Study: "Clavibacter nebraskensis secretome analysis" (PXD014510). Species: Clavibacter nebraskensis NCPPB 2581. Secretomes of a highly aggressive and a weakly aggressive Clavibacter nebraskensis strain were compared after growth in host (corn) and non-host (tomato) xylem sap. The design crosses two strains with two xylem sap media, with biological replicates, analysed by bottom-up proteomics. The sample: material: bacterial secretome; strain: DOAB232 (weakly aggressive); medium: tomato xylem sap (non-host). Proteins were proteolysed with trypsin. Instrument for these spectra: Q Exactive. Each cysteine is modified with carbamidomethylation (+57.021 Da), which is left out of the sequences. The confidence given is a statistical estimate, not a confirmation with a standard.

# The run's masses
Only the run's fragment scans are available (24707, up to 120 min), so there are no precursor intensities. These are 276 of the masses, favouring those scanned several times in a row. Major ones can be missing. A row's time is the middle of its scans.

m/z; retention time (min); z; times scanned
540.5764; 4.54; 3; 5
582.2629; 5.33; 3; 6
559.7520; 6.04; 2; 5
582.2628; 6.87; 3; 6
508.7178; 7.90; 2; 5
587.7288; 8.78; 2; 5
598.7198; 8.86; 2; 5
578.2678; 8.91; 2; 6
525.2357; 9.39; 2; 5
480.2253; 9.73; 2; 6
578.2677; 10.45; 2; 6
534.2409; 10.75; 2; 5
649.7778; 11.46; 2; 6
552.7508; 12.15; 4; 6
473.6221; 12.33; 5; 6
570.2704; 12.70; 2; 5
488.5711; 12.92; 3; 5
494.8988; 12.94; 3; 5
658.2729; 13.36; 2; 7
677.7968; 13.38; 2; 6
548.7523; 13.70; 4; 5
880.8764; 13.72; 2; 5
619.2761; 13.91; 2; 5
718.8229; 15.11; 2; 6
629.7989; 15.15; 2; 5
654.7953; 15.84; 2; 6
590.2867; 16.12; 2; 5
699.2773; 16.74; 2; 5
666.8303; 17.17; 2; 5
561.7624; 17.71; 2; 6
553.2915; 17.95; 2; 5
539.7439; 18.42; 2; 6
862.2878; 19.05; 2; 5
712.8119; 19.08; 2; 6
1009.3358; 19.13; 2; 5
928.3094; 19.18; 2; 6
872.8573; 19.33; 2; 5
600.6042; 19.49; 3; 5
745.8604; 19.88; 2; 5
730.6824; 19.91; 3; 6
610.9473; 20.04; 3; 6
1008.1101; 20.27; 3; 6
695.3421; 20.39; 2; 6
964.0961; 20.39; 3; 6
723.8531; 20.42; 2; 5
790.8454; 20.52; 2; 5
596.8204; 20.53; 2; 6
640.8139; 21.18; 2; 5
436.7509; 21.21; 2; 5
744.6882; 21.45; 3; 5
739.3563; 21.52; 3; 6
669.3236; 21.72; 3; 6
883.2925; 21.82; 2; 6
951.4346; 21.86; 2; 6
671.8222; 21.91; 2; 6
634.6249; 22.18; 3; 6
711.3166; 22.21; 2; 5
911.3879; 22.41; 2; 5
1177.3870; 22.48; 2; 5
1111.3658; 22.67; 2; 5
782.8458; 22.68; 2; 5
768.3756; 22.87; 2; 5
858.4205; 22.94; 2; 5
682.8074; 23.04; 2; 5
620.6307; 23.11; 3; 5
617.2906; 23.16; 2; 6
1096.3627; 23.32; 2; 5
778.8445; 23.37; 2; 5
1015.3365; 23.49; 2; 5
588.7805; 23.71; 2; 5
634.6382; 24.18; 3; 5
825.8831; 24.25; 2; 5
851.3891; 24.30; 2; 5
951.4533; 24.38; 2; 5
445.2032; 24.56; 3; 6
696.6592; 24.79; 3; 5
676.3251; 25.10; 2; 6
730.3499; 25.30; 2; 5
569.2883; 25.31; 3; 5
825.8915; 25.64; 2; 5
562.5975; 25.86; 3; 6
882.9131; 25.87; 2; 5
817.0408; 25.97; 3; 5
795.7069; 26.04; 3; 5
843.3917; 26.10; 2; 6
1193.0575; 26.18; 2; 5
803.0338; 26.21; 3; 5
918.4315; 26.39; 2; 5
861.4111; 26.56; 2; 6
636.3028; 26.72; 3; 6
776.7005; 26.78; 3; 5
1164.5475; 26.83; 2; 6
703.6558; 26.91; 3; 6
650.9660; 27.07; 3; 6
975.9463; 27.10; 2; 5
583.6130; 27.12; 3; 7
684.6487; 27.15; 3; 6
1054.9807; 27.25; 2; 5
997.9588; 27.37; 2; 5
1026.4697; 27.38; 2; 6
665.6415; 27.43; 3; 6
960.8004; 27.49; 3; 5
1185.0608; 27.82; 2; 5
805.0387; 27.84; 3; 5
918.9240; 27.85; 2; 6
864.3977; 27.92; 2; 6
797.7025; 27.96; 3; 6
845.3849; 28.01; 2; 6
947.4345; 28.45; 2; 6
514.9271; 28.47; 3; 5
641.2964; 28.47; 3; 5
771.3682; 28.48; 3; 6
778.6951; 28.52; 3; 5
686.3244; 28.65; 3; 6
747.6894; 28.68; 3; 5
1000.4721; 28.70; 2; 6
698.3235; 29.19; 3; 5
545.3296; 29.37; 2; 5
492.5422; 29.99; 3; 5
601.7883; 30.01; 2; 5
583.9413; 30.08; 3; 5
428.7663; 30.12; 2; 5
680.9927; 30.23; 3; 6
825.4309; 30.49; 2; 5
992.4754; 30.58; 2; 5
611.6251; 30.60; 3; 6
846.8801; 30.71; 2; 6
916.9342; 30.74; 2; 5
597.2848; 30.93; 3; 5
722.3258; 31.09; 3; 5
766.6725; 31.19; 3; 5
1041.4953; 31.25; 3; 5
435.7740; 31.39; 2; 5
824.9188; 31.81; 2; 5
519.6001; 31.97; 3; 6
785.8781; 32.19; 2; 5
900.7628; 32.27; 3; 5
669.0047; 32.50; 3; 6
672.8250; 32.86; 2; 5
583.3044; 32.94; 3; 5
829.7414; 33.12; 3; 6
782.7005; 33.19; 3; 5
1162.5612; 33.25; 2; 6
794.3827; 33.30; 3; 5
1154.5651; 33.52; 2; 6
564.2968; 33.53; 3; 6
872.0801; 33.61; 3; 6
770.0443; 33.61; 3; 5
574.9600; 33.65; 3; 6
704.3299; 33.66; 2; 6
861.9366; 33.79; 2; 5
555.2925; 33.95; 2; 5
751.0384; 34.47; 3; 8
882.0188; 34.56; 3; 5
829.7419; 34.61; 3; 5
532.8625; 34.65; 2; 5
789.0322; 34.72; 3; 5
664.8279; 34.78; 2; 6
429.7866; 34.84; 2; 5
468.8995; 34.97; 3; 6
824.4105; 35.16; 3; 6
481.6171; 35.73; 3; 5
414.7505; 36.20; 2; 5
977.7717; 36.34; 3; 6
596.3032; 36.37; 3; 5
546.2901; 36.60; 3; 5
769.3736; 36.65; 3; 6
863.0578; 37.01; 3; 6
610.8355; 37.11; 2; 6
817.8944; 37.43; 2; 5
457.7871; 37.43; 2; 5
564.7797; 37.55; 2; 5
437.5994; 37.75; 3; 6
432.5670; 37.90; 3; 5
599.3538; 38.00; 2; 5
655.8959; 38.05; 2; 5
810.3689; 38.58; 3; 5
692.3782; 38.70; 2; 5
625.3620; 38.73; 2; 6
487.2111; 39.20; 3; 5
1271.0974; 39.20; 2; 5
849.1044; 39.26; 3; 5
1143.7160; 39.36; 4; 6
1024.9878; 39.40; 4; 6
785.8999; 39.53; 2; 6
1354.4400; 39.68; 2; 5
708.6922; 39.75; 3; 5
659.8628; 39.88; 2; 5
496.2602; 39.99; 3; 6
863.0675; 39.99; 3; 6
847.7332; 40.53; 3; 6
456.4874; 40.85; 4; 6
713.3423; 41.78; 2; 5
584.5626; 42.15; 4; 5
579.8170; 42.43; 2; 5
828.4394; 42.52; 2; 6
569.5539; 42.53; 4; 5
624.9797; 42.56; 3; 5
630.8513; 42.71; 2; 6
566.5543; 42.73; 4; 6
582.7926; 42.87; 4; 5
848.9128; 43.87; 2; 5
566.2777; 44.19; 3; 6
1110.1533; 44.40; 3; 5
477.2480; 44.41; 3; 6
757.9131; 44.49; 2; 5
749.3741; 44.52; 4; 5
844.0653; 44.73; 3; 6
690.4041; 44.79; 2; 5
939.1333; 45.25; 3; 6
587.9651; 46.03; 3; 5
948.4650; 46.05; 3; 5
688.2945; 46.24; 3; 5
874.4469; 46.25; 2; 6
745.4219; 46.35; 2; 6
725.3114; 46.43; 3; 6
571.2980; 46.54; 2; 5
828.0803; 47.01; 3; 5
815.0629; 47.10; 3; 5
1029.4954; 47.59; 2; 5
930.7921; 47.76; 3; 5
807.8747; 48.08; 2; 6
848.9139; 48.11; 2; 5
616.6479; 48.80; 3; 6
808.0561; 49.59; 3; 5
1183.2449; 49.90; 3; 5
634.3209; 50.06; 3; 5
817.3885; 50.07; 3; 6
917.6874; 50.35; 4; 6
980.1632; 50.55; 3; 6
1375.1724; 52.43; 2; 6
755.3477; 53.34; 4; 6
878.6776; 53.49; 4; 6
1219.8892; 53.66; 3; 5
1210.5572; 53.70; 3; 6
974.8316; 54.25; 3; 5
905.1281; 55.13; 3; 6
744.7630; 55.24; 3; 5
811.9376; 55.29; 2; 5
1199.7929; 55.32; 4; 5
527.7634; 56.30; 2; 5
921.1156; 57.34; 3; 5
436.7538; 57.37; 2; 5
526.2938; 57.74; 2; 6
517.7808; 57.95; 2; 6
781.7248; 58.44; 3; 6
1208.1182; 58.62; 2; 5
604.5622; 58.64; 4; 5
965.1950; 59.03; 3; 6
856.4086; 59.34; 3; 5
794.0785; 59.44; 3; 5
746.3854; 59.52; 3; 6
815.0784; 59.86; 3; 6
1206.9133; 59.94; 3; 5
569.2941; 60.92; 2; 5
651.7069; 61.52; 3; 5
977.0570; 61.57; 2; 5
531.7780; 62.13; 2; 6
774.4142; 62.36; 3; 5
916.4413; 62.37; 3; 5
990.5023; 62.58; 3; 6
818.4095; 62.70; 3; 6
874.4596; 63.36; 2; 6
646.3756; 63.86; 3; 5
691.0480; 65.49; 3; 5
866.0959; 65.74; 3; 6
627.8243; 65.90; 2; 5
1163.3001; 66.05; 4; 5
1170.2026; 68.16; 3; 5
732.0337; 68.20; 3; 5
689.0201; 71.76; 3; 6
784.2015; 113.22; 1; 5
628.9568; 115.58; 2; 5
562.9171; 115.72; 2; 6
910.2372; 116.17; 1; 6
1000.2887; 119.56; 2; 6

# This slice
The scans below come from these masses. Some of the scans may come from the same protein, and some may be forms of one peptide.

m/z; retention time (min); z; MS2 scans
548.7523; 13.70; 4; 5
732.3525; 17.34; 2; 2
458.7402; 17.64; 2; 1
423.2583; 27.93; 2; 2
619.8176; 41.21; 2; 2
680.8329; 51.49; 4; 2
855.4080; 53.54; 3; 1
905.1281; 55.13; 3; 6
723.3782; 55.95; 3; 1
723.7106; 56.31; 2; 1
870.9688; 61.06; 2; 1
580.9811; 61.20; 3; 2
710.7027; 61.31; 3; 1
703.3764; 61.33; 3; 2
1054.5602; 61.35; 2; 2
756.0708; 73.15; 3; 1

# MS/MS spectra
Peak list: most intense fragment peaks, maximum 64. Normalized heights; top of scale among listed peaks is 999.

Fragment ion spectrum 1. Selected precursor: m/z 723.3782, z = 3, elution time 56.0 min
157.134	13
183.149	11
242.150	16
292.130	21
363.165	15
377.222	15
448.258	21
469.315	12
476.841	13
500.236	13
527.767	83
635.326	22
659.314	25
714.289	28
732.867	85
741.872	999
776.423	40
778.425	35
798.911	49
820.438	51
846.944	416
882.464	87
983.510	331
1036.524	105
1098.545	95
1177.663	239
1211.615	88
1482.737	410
Assignments: y8 at 983.510 | y9 +D at 1098.545 | y10 +L at 1211.615 | y13 +PSS at 1482.737 | y13^2 at 741.872 | y15^2 +PL at 846.944 | y16^2 +A at 882.464 | b3 +ALG at 242.150 | y5-NH3 at 659.314 | y13-H2O^2 at 732.867 | a2 at 157.134 | internal GYA at 292.130 | internal PSSLD at 500.236
Potential peptides: {"ALGYAPLPSSLDHAVQIMER": "90%"}
From: GlnA2 protein (glnA2, A0AAI8ZIA8)

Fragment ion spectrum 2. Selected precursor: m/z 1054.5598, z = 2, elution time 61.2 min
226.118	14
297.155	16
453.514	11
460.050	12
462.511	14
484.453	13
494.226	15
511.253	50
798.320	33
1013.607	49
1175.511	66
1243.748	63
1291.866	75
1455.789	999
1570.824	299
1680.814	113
Assignments: y13 at 1455.789 | y14 +D at 1570.824 | internal PQ at 226.118 | internal APQ at 297.155 | internal PQAVD at 511.253
Potential peptides: {"AAPQAVDPASAEQSLLVWVR": "60%"}
From: Branched-chain amino acid ABC transporter,permease component (livH, A0AAI9ELF1), if the peptide is right

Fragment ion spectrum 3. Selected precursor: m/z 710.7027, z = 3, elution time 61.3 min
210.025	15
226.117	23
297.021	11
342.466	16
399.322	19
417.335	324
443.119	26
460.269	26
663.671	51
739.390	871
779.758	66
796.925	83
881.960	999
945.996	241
Assignments: y3 +WVR at 460.269 | y13^2 at 739.390 | y16^2 +AVD at 881.960 | y17^2 +Q at 945.996 | internal PQ at 226.117
Potential peptides: {"AAPQAVDPASAEQSLLVWVR and a sodium ion in place of a proton (+21.982 Da), position not fixed by the fragments": "40%"}
From: Branched-chain amino acid ABC transporter,permease component (livH, A0AAI9ELF1), if the peptide is right

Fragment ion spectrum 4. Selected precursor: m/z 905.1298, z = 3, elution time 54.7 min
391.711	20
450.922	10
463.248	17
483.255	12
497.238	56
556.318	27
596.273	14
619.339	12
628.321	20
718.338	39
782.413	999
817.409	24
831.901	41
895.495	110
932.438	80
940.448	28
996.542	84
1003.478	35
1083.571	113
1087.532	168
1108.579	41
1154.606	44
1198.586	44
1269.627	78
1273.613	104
Assignments: y6 at 556.318 | y8^2 +PE at 391.711 | y9 +I at 895.495 | y10 +T at 996.542 | y11 +S at 1083.571 | y12 +A at 1154.606 | y13 +D at 1269.627 | b7 at 628.321 | b9 +PG at 782.413 | y25-H2O^2 at 1198.586
Potential peptides: {"AEVGLSAPGSFTVEVDASTIPEGAGVPR": "90%"}
From: Branched-chain amino acid ABC transporter,permease component (livH, A0AAI9ELF1)

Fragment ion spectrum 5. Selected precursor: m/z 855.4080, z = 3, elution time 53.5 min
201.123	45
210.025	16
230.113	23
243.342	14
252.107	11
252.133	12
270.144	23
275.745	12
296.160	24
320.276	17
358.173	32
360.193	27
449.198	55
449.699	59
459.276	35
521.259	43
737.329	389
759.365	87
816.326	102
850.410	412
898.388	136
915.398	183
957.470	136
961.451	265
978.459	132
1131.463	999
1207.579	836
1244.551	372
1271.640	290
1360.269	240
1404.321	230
Assignments: y5 at 521.259 | y7 +SE at 737.329 | y8 +L at 850.410 | y9 +Q at 978.459 | y11 +TQ at 1207.579 | b2 +NH at 252.107 | b7 at 816.326 | b8 +V at 915.398 | b10 +TD at 1131.463 | b11 +L at 1244.551 | y9-NH3 at 961.451 | b8-H2O^2 at 449.198 | internal TV at 201.123 | internal TQ at 230.113 | internal TQQ at 358.173 | b8-H2O^2 isotope at 449.699
Potential peptides: {"NHYDNATVTDLITQQLSEADSTK": "90%"}
From: Peptide ABC transporter, substrate-binding protein (CMN_01565, A0AAI8ZIE9)

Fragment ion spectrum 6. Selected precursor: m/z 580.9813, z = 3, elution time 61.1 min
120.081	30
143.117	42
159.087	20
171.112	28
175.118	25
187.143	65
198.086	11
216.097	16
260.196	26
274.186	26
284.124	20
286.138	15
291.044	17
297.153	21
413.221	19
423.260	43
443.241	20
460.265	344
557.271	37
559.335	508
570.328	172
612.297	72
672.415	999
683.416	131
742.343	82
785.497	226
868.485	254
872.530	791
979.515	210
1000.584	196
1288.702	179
Assignments: y1 +R at 175.118 | y2 +V at 274.186 | y3 +W at 460.265 | y4 +V at 559.335 | y5 +L at 672.415 | y6 +L at 785.497 | y7 +S at 872.530 | y8 +Q at 1000.584 | b2 +AV at 171.112 | b3 +D at 286.138 | b7 at 612.297 | y3-NH3 at 443.241 | a2 at 143.117 | internal QS-H2O at 198.086 | internal QS at 216.097 | internal DPA at 284.124
Potential peptides: {"AVDPASAEQSLLVWVR": "99%"}
From: Branched-chain amino acid ABC transporter,permease component (livH, A0AAI9ELF1)

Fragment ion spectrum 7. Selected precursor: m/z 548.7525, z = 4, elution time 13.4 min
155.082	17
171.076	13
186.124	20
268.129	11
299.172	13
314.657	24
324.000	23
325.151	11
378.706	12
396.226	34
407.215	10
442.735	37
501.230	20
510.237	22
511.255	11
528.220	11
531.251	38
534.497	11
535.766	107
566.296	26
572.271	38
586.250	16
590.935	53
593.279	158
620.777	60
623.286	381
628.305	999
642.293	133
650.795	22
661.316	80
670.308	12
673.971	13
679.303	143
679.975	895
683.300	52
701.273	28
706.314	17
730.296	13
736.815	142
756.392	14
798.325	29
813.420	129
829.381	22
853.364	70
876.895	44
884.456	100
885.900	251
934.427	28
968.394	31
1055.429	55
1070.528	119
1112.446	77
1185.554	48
Assignments: no assignments
Potential peptides: none found

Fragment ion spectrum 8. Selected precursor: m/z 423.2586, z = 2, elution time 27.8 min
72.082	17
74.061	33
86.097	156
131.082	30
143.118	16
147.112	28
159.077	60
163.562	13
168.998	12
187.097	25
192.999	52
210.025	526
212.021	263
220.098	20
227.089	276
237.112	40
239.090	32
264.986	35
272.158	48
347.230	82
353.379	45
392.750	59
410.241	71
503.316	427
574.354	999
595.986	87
Assignments: y1 +K at 147.112 | y3 +TV at 347.230 | y5 +GV at 503.316 | y6 +A at 574.354 | b2 +TG at 159.077 | b3 +I at 272.158 | a1 at 74.061 | a2 at 131.082 | imm V at 72.082 | imm L/I at 86.097
Potential peptides: {"TGIAGVTVK": "95%"}
From: Branched-chain amino acid ABC transporter,permease component (livH, A0AAI9ELF1)

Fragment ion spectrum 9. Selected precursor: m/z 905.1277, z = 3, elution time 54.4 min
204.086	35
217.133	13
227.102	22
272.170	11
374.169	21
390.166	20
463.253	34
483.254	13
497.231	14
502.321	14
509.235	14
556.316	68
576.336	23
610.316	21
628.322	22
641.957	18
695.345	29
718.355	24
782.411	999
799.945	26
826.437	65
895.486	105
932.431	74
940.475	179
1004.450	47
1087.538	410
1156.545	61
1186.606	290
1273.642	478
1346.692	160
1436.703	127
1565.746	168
Same precursor as scan 4 and at about the same time. Recurring here: that scan's b7, b9, y6 and y9.
Assignments: y2 +PR at 272.170 | y6 at 556.316 | y9 +IPE at 895.486 | b7 at 628.322 | b9 +PG at 782.411 | b7-H2O at 610.316
Potential peptides: {"AEVGLSAPGSFTVEVDASTIPEGAGVPR": "60%"}
From: Branched-chain amino acid ABC transporter,permease component (livH, A0AAI9ELF1), if the peptide is right
Likely co-fragmented peptide: FPEYSVFNSYLSQTK/2 at m/z 905.44, with b3 at 374.169 | y9 at 1087.538 | y10 at 1186.606 | y12 at 1436.703 | y13 at 1565.746

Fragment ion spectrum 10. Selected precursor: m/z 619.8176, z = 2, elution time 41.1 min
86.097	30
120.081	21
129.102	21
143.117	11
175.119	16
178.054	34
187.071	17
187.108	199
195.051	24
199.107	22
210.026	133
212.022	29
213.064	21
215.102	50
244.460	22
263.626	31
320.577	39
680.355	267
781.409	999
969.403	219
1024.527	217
Assignments: y6 at 680.355 | y7 +T at 781.409 | y10 +SGV at 1024.527 | b2 +DV at 215.102 | y1-H2O at 129.102 | a2 at 187.108 | internal DA at 187.071 | imm L/I at 86.097 | imm F at 120.081
Potential peptides: {"DVSGVTLDASFK": "90%"}
From: Peptide ABC transporter, substrate-binding protein (CMN_01565, A0AAI8ZIE9)

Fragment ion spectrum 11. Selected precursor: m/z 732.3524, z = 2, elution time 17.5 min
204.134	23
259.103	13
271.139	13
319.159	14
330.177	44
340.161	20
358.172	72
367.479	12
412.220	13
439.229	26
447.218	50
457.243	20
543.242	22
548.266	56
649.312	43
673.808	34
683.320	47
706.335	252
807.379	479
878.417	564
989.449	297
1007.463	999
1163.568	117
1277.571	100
Assignments: y2 +GK at 204.134 | y3 +D at 319.159 | y5 +GA at 447.218 | y6 +T at 548.266 | y7 +T at 649.312 | y8 +G at 706.335 | y9 +T at 807.379 | y10 +A at 878.417 | y11 +E at 1007.463 | y13 +GV at 1163.568 | b5 at 358.172 | b6 +V at 457.243 | y11-H2O at 989.449 | y16-H2O^2 at 673.808 | b5-H2O at 340.161 | b6-H2O at 439.229 | a5 at 330.177 | internal SGGG at 259.103 | internal GGGV at 271.139
Potential peptides: {"VSGGGVEATGTTGADGK": "99%"}
From: Branched-chain amino acid ABC transporter,permease component (livH, A0AAI9ELF1)

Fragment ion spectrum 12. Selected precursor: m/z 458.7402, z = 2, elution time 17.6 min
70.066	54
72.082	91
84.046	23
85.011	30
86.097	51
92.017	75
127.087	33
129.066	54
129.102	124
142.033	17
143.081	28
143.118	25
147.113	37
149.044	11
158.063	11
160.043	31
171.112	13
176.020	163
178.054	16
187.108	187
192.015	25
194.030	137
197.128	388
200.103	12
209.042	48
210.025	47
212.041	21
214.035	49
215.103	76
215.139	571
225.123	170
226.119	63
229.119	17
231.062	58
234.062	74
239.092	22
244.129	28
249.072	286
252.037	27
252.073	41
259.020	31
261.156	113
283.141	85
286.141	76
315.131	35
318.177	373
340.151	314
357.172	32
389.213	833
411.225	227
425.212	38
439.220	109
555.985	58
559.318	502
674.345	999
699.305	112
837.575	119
Assignments: y1 +K at 147.113 | y2 +N at 261.156 | y3 +G at 318.177 | y4 +A at 389.213 | y6 +VA at 559.318 | y7 +D at 674.345 | y1-H2O at 129.102 | y2-NH3 at 244.129 | b2-H2O at 225.123 | b3-H2O at 340.151 | b4-H2O at 439.220 | a2 at 215.139 | internal AG at 129.066 | internal AA at 143.081 | internal VA-CO at 143.118 | internal VA at 171.112 | internal DV-CO at 187.108 | internal AAG at 200.103 | internal DV at 215.103 | internal ID at 229.119 | internal DVA at 286.141 | imm V at 72.082 | imm E-H2O at 84.046 | imm L/I at 86.097
Potential peptides: {"EIDVAAGNK": "95%"}
From: Branched-chain amino acid ABC transporter,permease component (livH, A0AAI9ELF1)

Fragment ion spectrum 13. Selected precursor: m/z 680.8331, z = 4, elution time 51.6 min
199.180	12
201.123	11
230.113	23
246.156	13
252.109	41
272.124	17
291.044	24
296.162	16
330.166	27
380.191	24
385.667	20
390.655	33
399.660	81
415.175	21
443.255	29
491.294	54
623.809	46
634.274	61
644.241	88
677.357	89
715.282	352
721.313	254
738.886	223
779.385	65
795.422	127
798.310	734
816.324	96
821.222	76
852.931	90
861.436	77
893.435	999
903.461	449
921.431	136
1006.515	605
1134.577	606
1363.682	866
Against scan 5, the neutral mass is about 156.10 Da heavier. The peaks in common include that scan's b2 and b7. Moved by the same mass: that scan's y5 to 677.357 (y6 here), y7 to 893.435 (y8 here), y8 to 1006.515 (y9 here), y9 to 1134.577 (y10 here), y11 to 1363.682 (y12 here).
Assignments: y4 at 491.294 | y6 +AD at 677.357 | y8 +SE at 893.435 | y9 +L at 1006.515 | y10 +Q at 1134.577 | y12 +TQ at 1363.682 | y13^2 +I at 738.886 | y14^2 +L at 795.422 | y15^2 +D at 852.931 | y16^2 +T at 903.461 | b2 +NH at 252.109 | b3 +Y at 415.175 | b5 +DN at 644.241 | b6 +A at 715.282 | b7 +T at 816.324 | b7-H2O at 798.310 | b7-H2O^2 at 399.660 | internal TV at 201.123 | internal TQ at 230.113 | internal TDL at 330.166
Potential peptides: {"NHYDNATVTDLITQQLSEADSTKR": "99%"}
From: Peptide ABC transporter, substrate-binding protein (CMN_01565, A0AAI8ZIE9)

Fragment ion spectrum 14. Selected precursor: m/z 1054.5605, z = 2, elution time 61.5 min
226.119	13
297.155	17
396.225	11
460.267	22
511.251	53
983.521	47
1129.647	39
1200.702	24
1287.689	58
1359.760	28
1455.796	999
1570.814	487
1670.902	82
Assignments: y3 +WVR at 460.267 | y9 at 1129.647 | y11 +SA at 1287.689 | y13 +PA at 1455.796 | y14 +D at 1570.814 | y18^2 at 983.521 | internal PQ at 226.119 | internal APQ at 297.155 | internal PQAV at 396.225 | internal PQAVD at 511.251
Potential peptides: {"AAPQAVDPASAEQSLLVWVR": "90%"}
From: Branched-chain amino acid ABC transporter,permease component (livH, A0AAI9ELF1)

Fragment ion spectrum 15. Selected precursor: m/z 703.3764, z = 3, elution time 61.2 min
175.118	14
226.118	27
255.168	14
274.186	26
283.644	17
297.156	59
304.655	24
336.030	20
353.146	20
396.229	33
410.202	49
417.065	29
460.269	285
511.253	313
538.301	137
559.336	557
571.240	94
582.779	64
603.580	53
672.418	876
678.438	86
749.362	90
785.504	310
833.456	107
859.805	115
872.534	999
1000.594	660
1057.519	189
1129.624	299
Relative to scan 6, the neutral mass is about 367.19 Da heavier. The peaks in common include scan 6's y1, y2, y3, y4, y5, y6, y7 and y8. Moved by the same mass: that scan's b2 to 538.301 (b6 here).
Assignments: y1 +R at 175.118 | y2 +V at 274.186 | y3 +W at 460.269 | y4 +V at 559.336 | y5 +L at 672.418 | y6 +L at 785.504 | y7 +S at 872.534 | y8 +Q at 1000.594 | y9 +E at 1129.624 | b6 at 538.301 | internal PQ at 226.118 | internal APQ at 297.156 | internal PQAVD at 511.253
Potential peptides: {"AAPQAVDPASAEQSLLVWVR": "99%"}
From: Branched-chain amino acid ABC transporter,permease component (livH, A0AAI9ELF1)

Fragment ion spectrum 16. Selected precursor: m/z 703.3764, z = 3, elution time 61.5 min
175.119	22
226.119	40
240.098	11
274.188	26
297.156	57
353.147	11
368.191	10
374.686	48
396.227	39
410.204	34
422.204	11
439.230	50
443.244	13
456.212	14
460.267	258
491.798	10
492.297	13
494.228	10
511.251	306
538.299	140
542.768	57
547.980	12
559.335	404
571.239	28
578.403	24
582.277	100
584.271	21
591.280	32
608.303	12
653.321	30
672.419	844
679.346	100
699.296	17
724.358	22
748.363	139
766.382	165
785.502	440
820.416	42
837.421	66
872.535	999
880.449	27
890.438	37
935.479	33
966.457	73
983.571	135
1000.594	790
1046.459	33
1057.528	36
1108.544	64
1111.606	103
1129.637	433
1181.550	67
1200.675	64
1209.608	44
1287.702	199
The same precursor as scan 15 and at about the same time. Shared peaks include that scan's y2, y3, y4, y5, y6, y7, y8 and y9.
Assignments: y1 +R at 175.119 | y2 +V at 274.188 | y3 +W at 460.267 | y4 +V at 559.335 | y5 +L at 672.419 | y6 +L at 785.502 | y7 +S at 872.535 | y8 +Q at 1000.594 | y9 +E at 1129.637 | y10 +A at 1200.675 | y11 +S at 1287.702 | b4 at 368.191 | b5 +A at 439.230 | b6 +V at 538.299 | b7 +D at 653.321 | y3-NH3 at 443.244 | y8-NH3 at 983.571 | y8-H2O^2 at 491.798 | b5-NH3 at 422.204 | b10-H2O at 890.438 | internal PQ at 226.119 | internal APQ at 297.156 | internal PQAV at 396.227 | internal PASAE at 456.212 | internal PQAVD at 511.251 | internal PASAEQ at 584.271 | internal PQAVDP at 608.303
Potential peptides: {"AAPQAVDPASAEQSLLVWVR": "99%"}
From: Branched-chain amino acid ABC transporter,permease component (livH, A0AAI9ELF1)

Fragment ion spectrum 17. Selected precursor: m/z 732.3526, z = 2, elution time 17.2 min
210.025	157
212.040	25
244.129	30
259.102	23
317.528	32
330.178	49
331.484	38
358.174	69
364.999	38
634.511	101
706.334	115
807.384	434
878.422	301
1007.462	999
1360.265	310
The same precursor as scan 11 and at about the same time. The peaks in common include scan 11's b5, y8, y9, y10 and y11.
Assignments: y8 at 706.334 | y9 +T at 807.384 | y10 +A at 878.422 | y11 +E at 1007.462 | b3 +VSG at 244.129 | b5 +GG at 358.174 | a5 at 330.178 | internal SGGG at 259.102
Potential peptides: {"VSGGGVEATGTTGADGK": "90%"}
From: Branched-chain amino acid ABC transporter,permease component (livH, A0AAI9ELF1)

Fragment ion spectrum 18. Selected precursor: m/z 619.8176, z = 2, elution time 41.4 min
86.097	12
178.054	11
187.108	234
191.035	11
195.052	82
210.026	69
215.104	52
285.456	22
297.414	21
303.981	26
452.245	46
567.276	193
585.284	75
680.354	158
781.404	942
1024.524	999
The same precursor as scan 10 and at about the same time. The peaks in common include scan 10's b2, y6, y7 and y10.
Assignments: y4 at 452.245 | y5 +D at 567.276 | y6 +L at 680.354 | y7 +T at 781.404 | y10 +SGV at 1024.524 | b2 +DV at 215.104 | a2 at 187.108 | imm L/I at 86.097
Potential peptides: {"DVSGVTLDASFK": "90%"}
From: Peptide ABC transporter, substrate-binding protein (CMN_01565, A0AAI8ZIE9)

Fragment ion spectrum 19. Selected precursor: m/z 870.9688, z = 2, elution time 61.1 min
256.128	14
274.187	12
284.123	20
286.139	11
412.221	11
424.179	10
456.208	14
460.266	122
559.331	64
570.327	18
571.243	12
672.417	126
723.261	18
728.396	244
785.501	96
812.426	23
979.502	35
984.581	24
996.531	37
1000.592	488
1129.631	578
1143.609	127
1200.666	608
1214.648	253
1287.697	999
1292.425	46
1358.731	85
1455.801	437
Same neutral mass as scan 6, in a different charge state and at about the same time. The peaks in common include scan 6's b3, y2, y3, y4, y5, y6 and y8.
Assignments: y2 +VR at 274.187 | y3 +W at 460.266 | y4 +V at 559.331 | y5 +L at 672.417 | y6 +L at 785.501 | y8 +QS at 1000.592 | y9 +E at 1129.631 | y10 +A at 1200.666 | y11 +S at 1287.697 | y12 +A at 1358.731 | y13 +P at 1455.801 | y13^2 at 728.396 | b3 +AVD at 286.139 | internal PAS at 256.128 | internal DPA at 284.123 | internal PASAE at 456.208
Potential peptides: {"AVDPASAEQSLLVWVR": "99%"}
From: Branched-chain amino acid ABC transporter,permease component (livH, A0AAI9ELF1)

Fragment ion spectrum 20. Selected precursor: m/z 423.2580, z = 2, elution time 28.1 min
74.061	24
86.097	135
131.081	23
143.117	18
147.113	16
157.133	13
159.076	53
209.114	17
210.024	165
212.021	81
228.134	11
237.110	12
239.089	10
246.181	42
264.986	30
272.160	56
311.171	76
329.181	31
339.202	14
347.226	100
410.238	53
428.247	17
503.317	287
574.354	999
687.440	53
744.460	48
Same precursor as scan 8 and at about the same time. The peaks in common include scan 8's b2, b3, y1, y3, y5 and y6.
Assignments: y1 +K at 147.113 | y2 +V at 246.181 | y3 +T at 347.226 | y5 +GV at 503.317 | y6 +A at 574.354 | y7 +I at 687.440 | y8 +G at 744.460 | b2 +TG at 159.076 | b3 +I at 272.160 | a1 at 74.061 | a2 at 131.081 | internal AGV at 228.134 | internal AGVT at 329.181 | imm L/I at 86.097
Potential peptides: {"TGIAGVTVK": "99%"}
From: Branched-chain amino acid ABC transporter,permease component (livH, A0AAI9ELF1)

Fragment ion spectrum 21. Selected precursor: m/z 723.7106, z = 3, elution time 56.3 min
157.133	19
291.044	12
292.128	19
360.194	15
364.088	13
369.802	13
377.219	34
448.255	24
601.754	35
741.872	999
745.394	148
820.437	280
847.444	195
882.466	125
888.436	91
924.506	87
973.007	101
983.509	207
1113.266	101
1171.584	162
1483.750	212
Assignments: y8 at 983.509 | y13^2 at 741.872 | y16^2 +APL at 882.466 | a2 at 157.133 | internal GYA at 292.128
Potential peptides: {"ALGYAPLPSSLDHAVQIMER with an M+1 precursor": "60%"}
From: GlnA2 protein (glnA2, A0AAI8ZIA8), if the peptide is right

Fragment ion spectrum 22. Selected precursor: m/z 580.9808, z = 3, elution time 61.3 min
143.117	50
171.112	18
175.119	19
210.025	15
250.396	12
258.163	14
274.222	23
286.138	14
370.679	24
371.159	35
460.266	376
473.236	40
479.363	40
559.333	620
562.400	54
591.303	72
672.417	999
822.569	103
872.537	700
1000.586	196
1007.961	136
The same precursor as scan 6 and at about the same time. The peaks in common include that scan's b2, b3, y1, y3, y4, y5, y7 and y8.
Assignments: y1 +R at 175.119 | y3 +WV at 460.266 | y4 +V at 559.333 | y5 +L at 672.417 | y7 +SL at 872.537 | y8 +Q at 1000.586 | b2 +AV at 171.112 | b3 +D at 286.138 | a2 at 143.117
Potential peptides: {"AVDPASAEQSLLVWVR": "99%"}
From: Branched-chain amino acid ABC transporter,permease component (livH, A0AAI9ELF1)

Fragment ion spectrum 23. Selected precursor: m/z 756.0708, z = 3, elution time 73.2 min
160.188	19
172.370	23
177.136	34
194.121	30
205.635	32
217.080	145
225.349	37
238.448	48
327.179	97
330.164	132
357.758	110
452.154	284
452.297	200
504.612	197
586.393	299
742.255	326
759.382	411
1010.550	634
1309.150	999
Assignments: y5 at 586.393 | y8 +FNY at 1010.550 | b2 +SE at 217.080 | b3 +L at 330.164
Potential peptides: {"SELVAETLGEQVFNYVLLNK": "60%"}
From: GlnA2 protein (glnA2, A0AAI8ZIA8), if the peptide is right

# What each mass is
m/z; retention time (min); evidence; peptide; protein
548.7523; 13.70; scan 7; unassigned; -
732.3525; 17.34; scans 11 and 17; VSGGGVEATGTTGADGK; livH
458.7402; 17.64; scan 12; EIDVAAGNK; livH
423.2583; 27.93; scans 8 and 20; TGIAGVTVK; livH
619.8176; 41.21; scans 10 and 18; DVSGVTLDASFK; Peptide ABC transporter, substrate-binding protein (A0AAI8ZIE9)
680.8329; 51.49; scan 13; NHYDNATVTDLITQQLSEADSTKR; Peptide ABC transporter, substrate-binding protein (A0AAI8ZIE9)
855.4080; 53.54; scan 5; NHYDNATVTDLITQQLSEADSTK; Peptide ABC transporter, substrate-binding protein (A0AAI8ZIE9)
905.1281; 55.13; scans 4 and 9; AEVGLSAPGSFTVEVDASTIPEGAGVPR; livH
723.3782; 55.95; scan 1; ALGYAPLPSSLDHAVQIMER; glnA2
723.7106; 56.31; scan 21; ALGYAPLPSSLDHAVQIMER with an M+1 precursor (uncertain); glnA2, if the peptide is right
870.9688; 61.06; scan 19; AVDPASAEQSLLVWVR; livH
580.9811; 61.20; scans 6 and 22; AVDPASAEQSLLVWVR; livH
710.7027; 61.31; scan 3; AAPQAVDPASAEQSLLVWVR and a sodium ion in place of a proton (+21.982 Da), position not fixed by the fragments (only a guess); livH, if the peptide is right
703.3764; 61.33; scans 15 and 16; AAPQAVDPASAEQSLLVWVR; livH
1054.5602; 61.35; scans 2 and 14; AAPQAVDPASAEQSLLVWVR; livH
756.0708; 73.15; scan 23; SELVAETLGEQVFNYVLLNK (uncertain); glnA2, if the peptide is right

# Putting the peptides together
- Scans 4, 6, 8, 11, 12, 14, 15, 16, 17, 19, 20 and 22: 6 peptides of Branched-chain amino acid ABC transporter,permease component (livH, A0AAI9ELF1). These scans cover residues 29-48, 54-107 and 114-122 of its 475 residues. Scans 2, 3 and 9 may belong here too.
- Scans 5, 10, 13 and 18: 3 peptides of Peptide ABC transporter, substrate-binding protein (CMN_01565, A0AAI8ZIE9). These scans cover residues 476-499 and 531-542 of its 551 residues.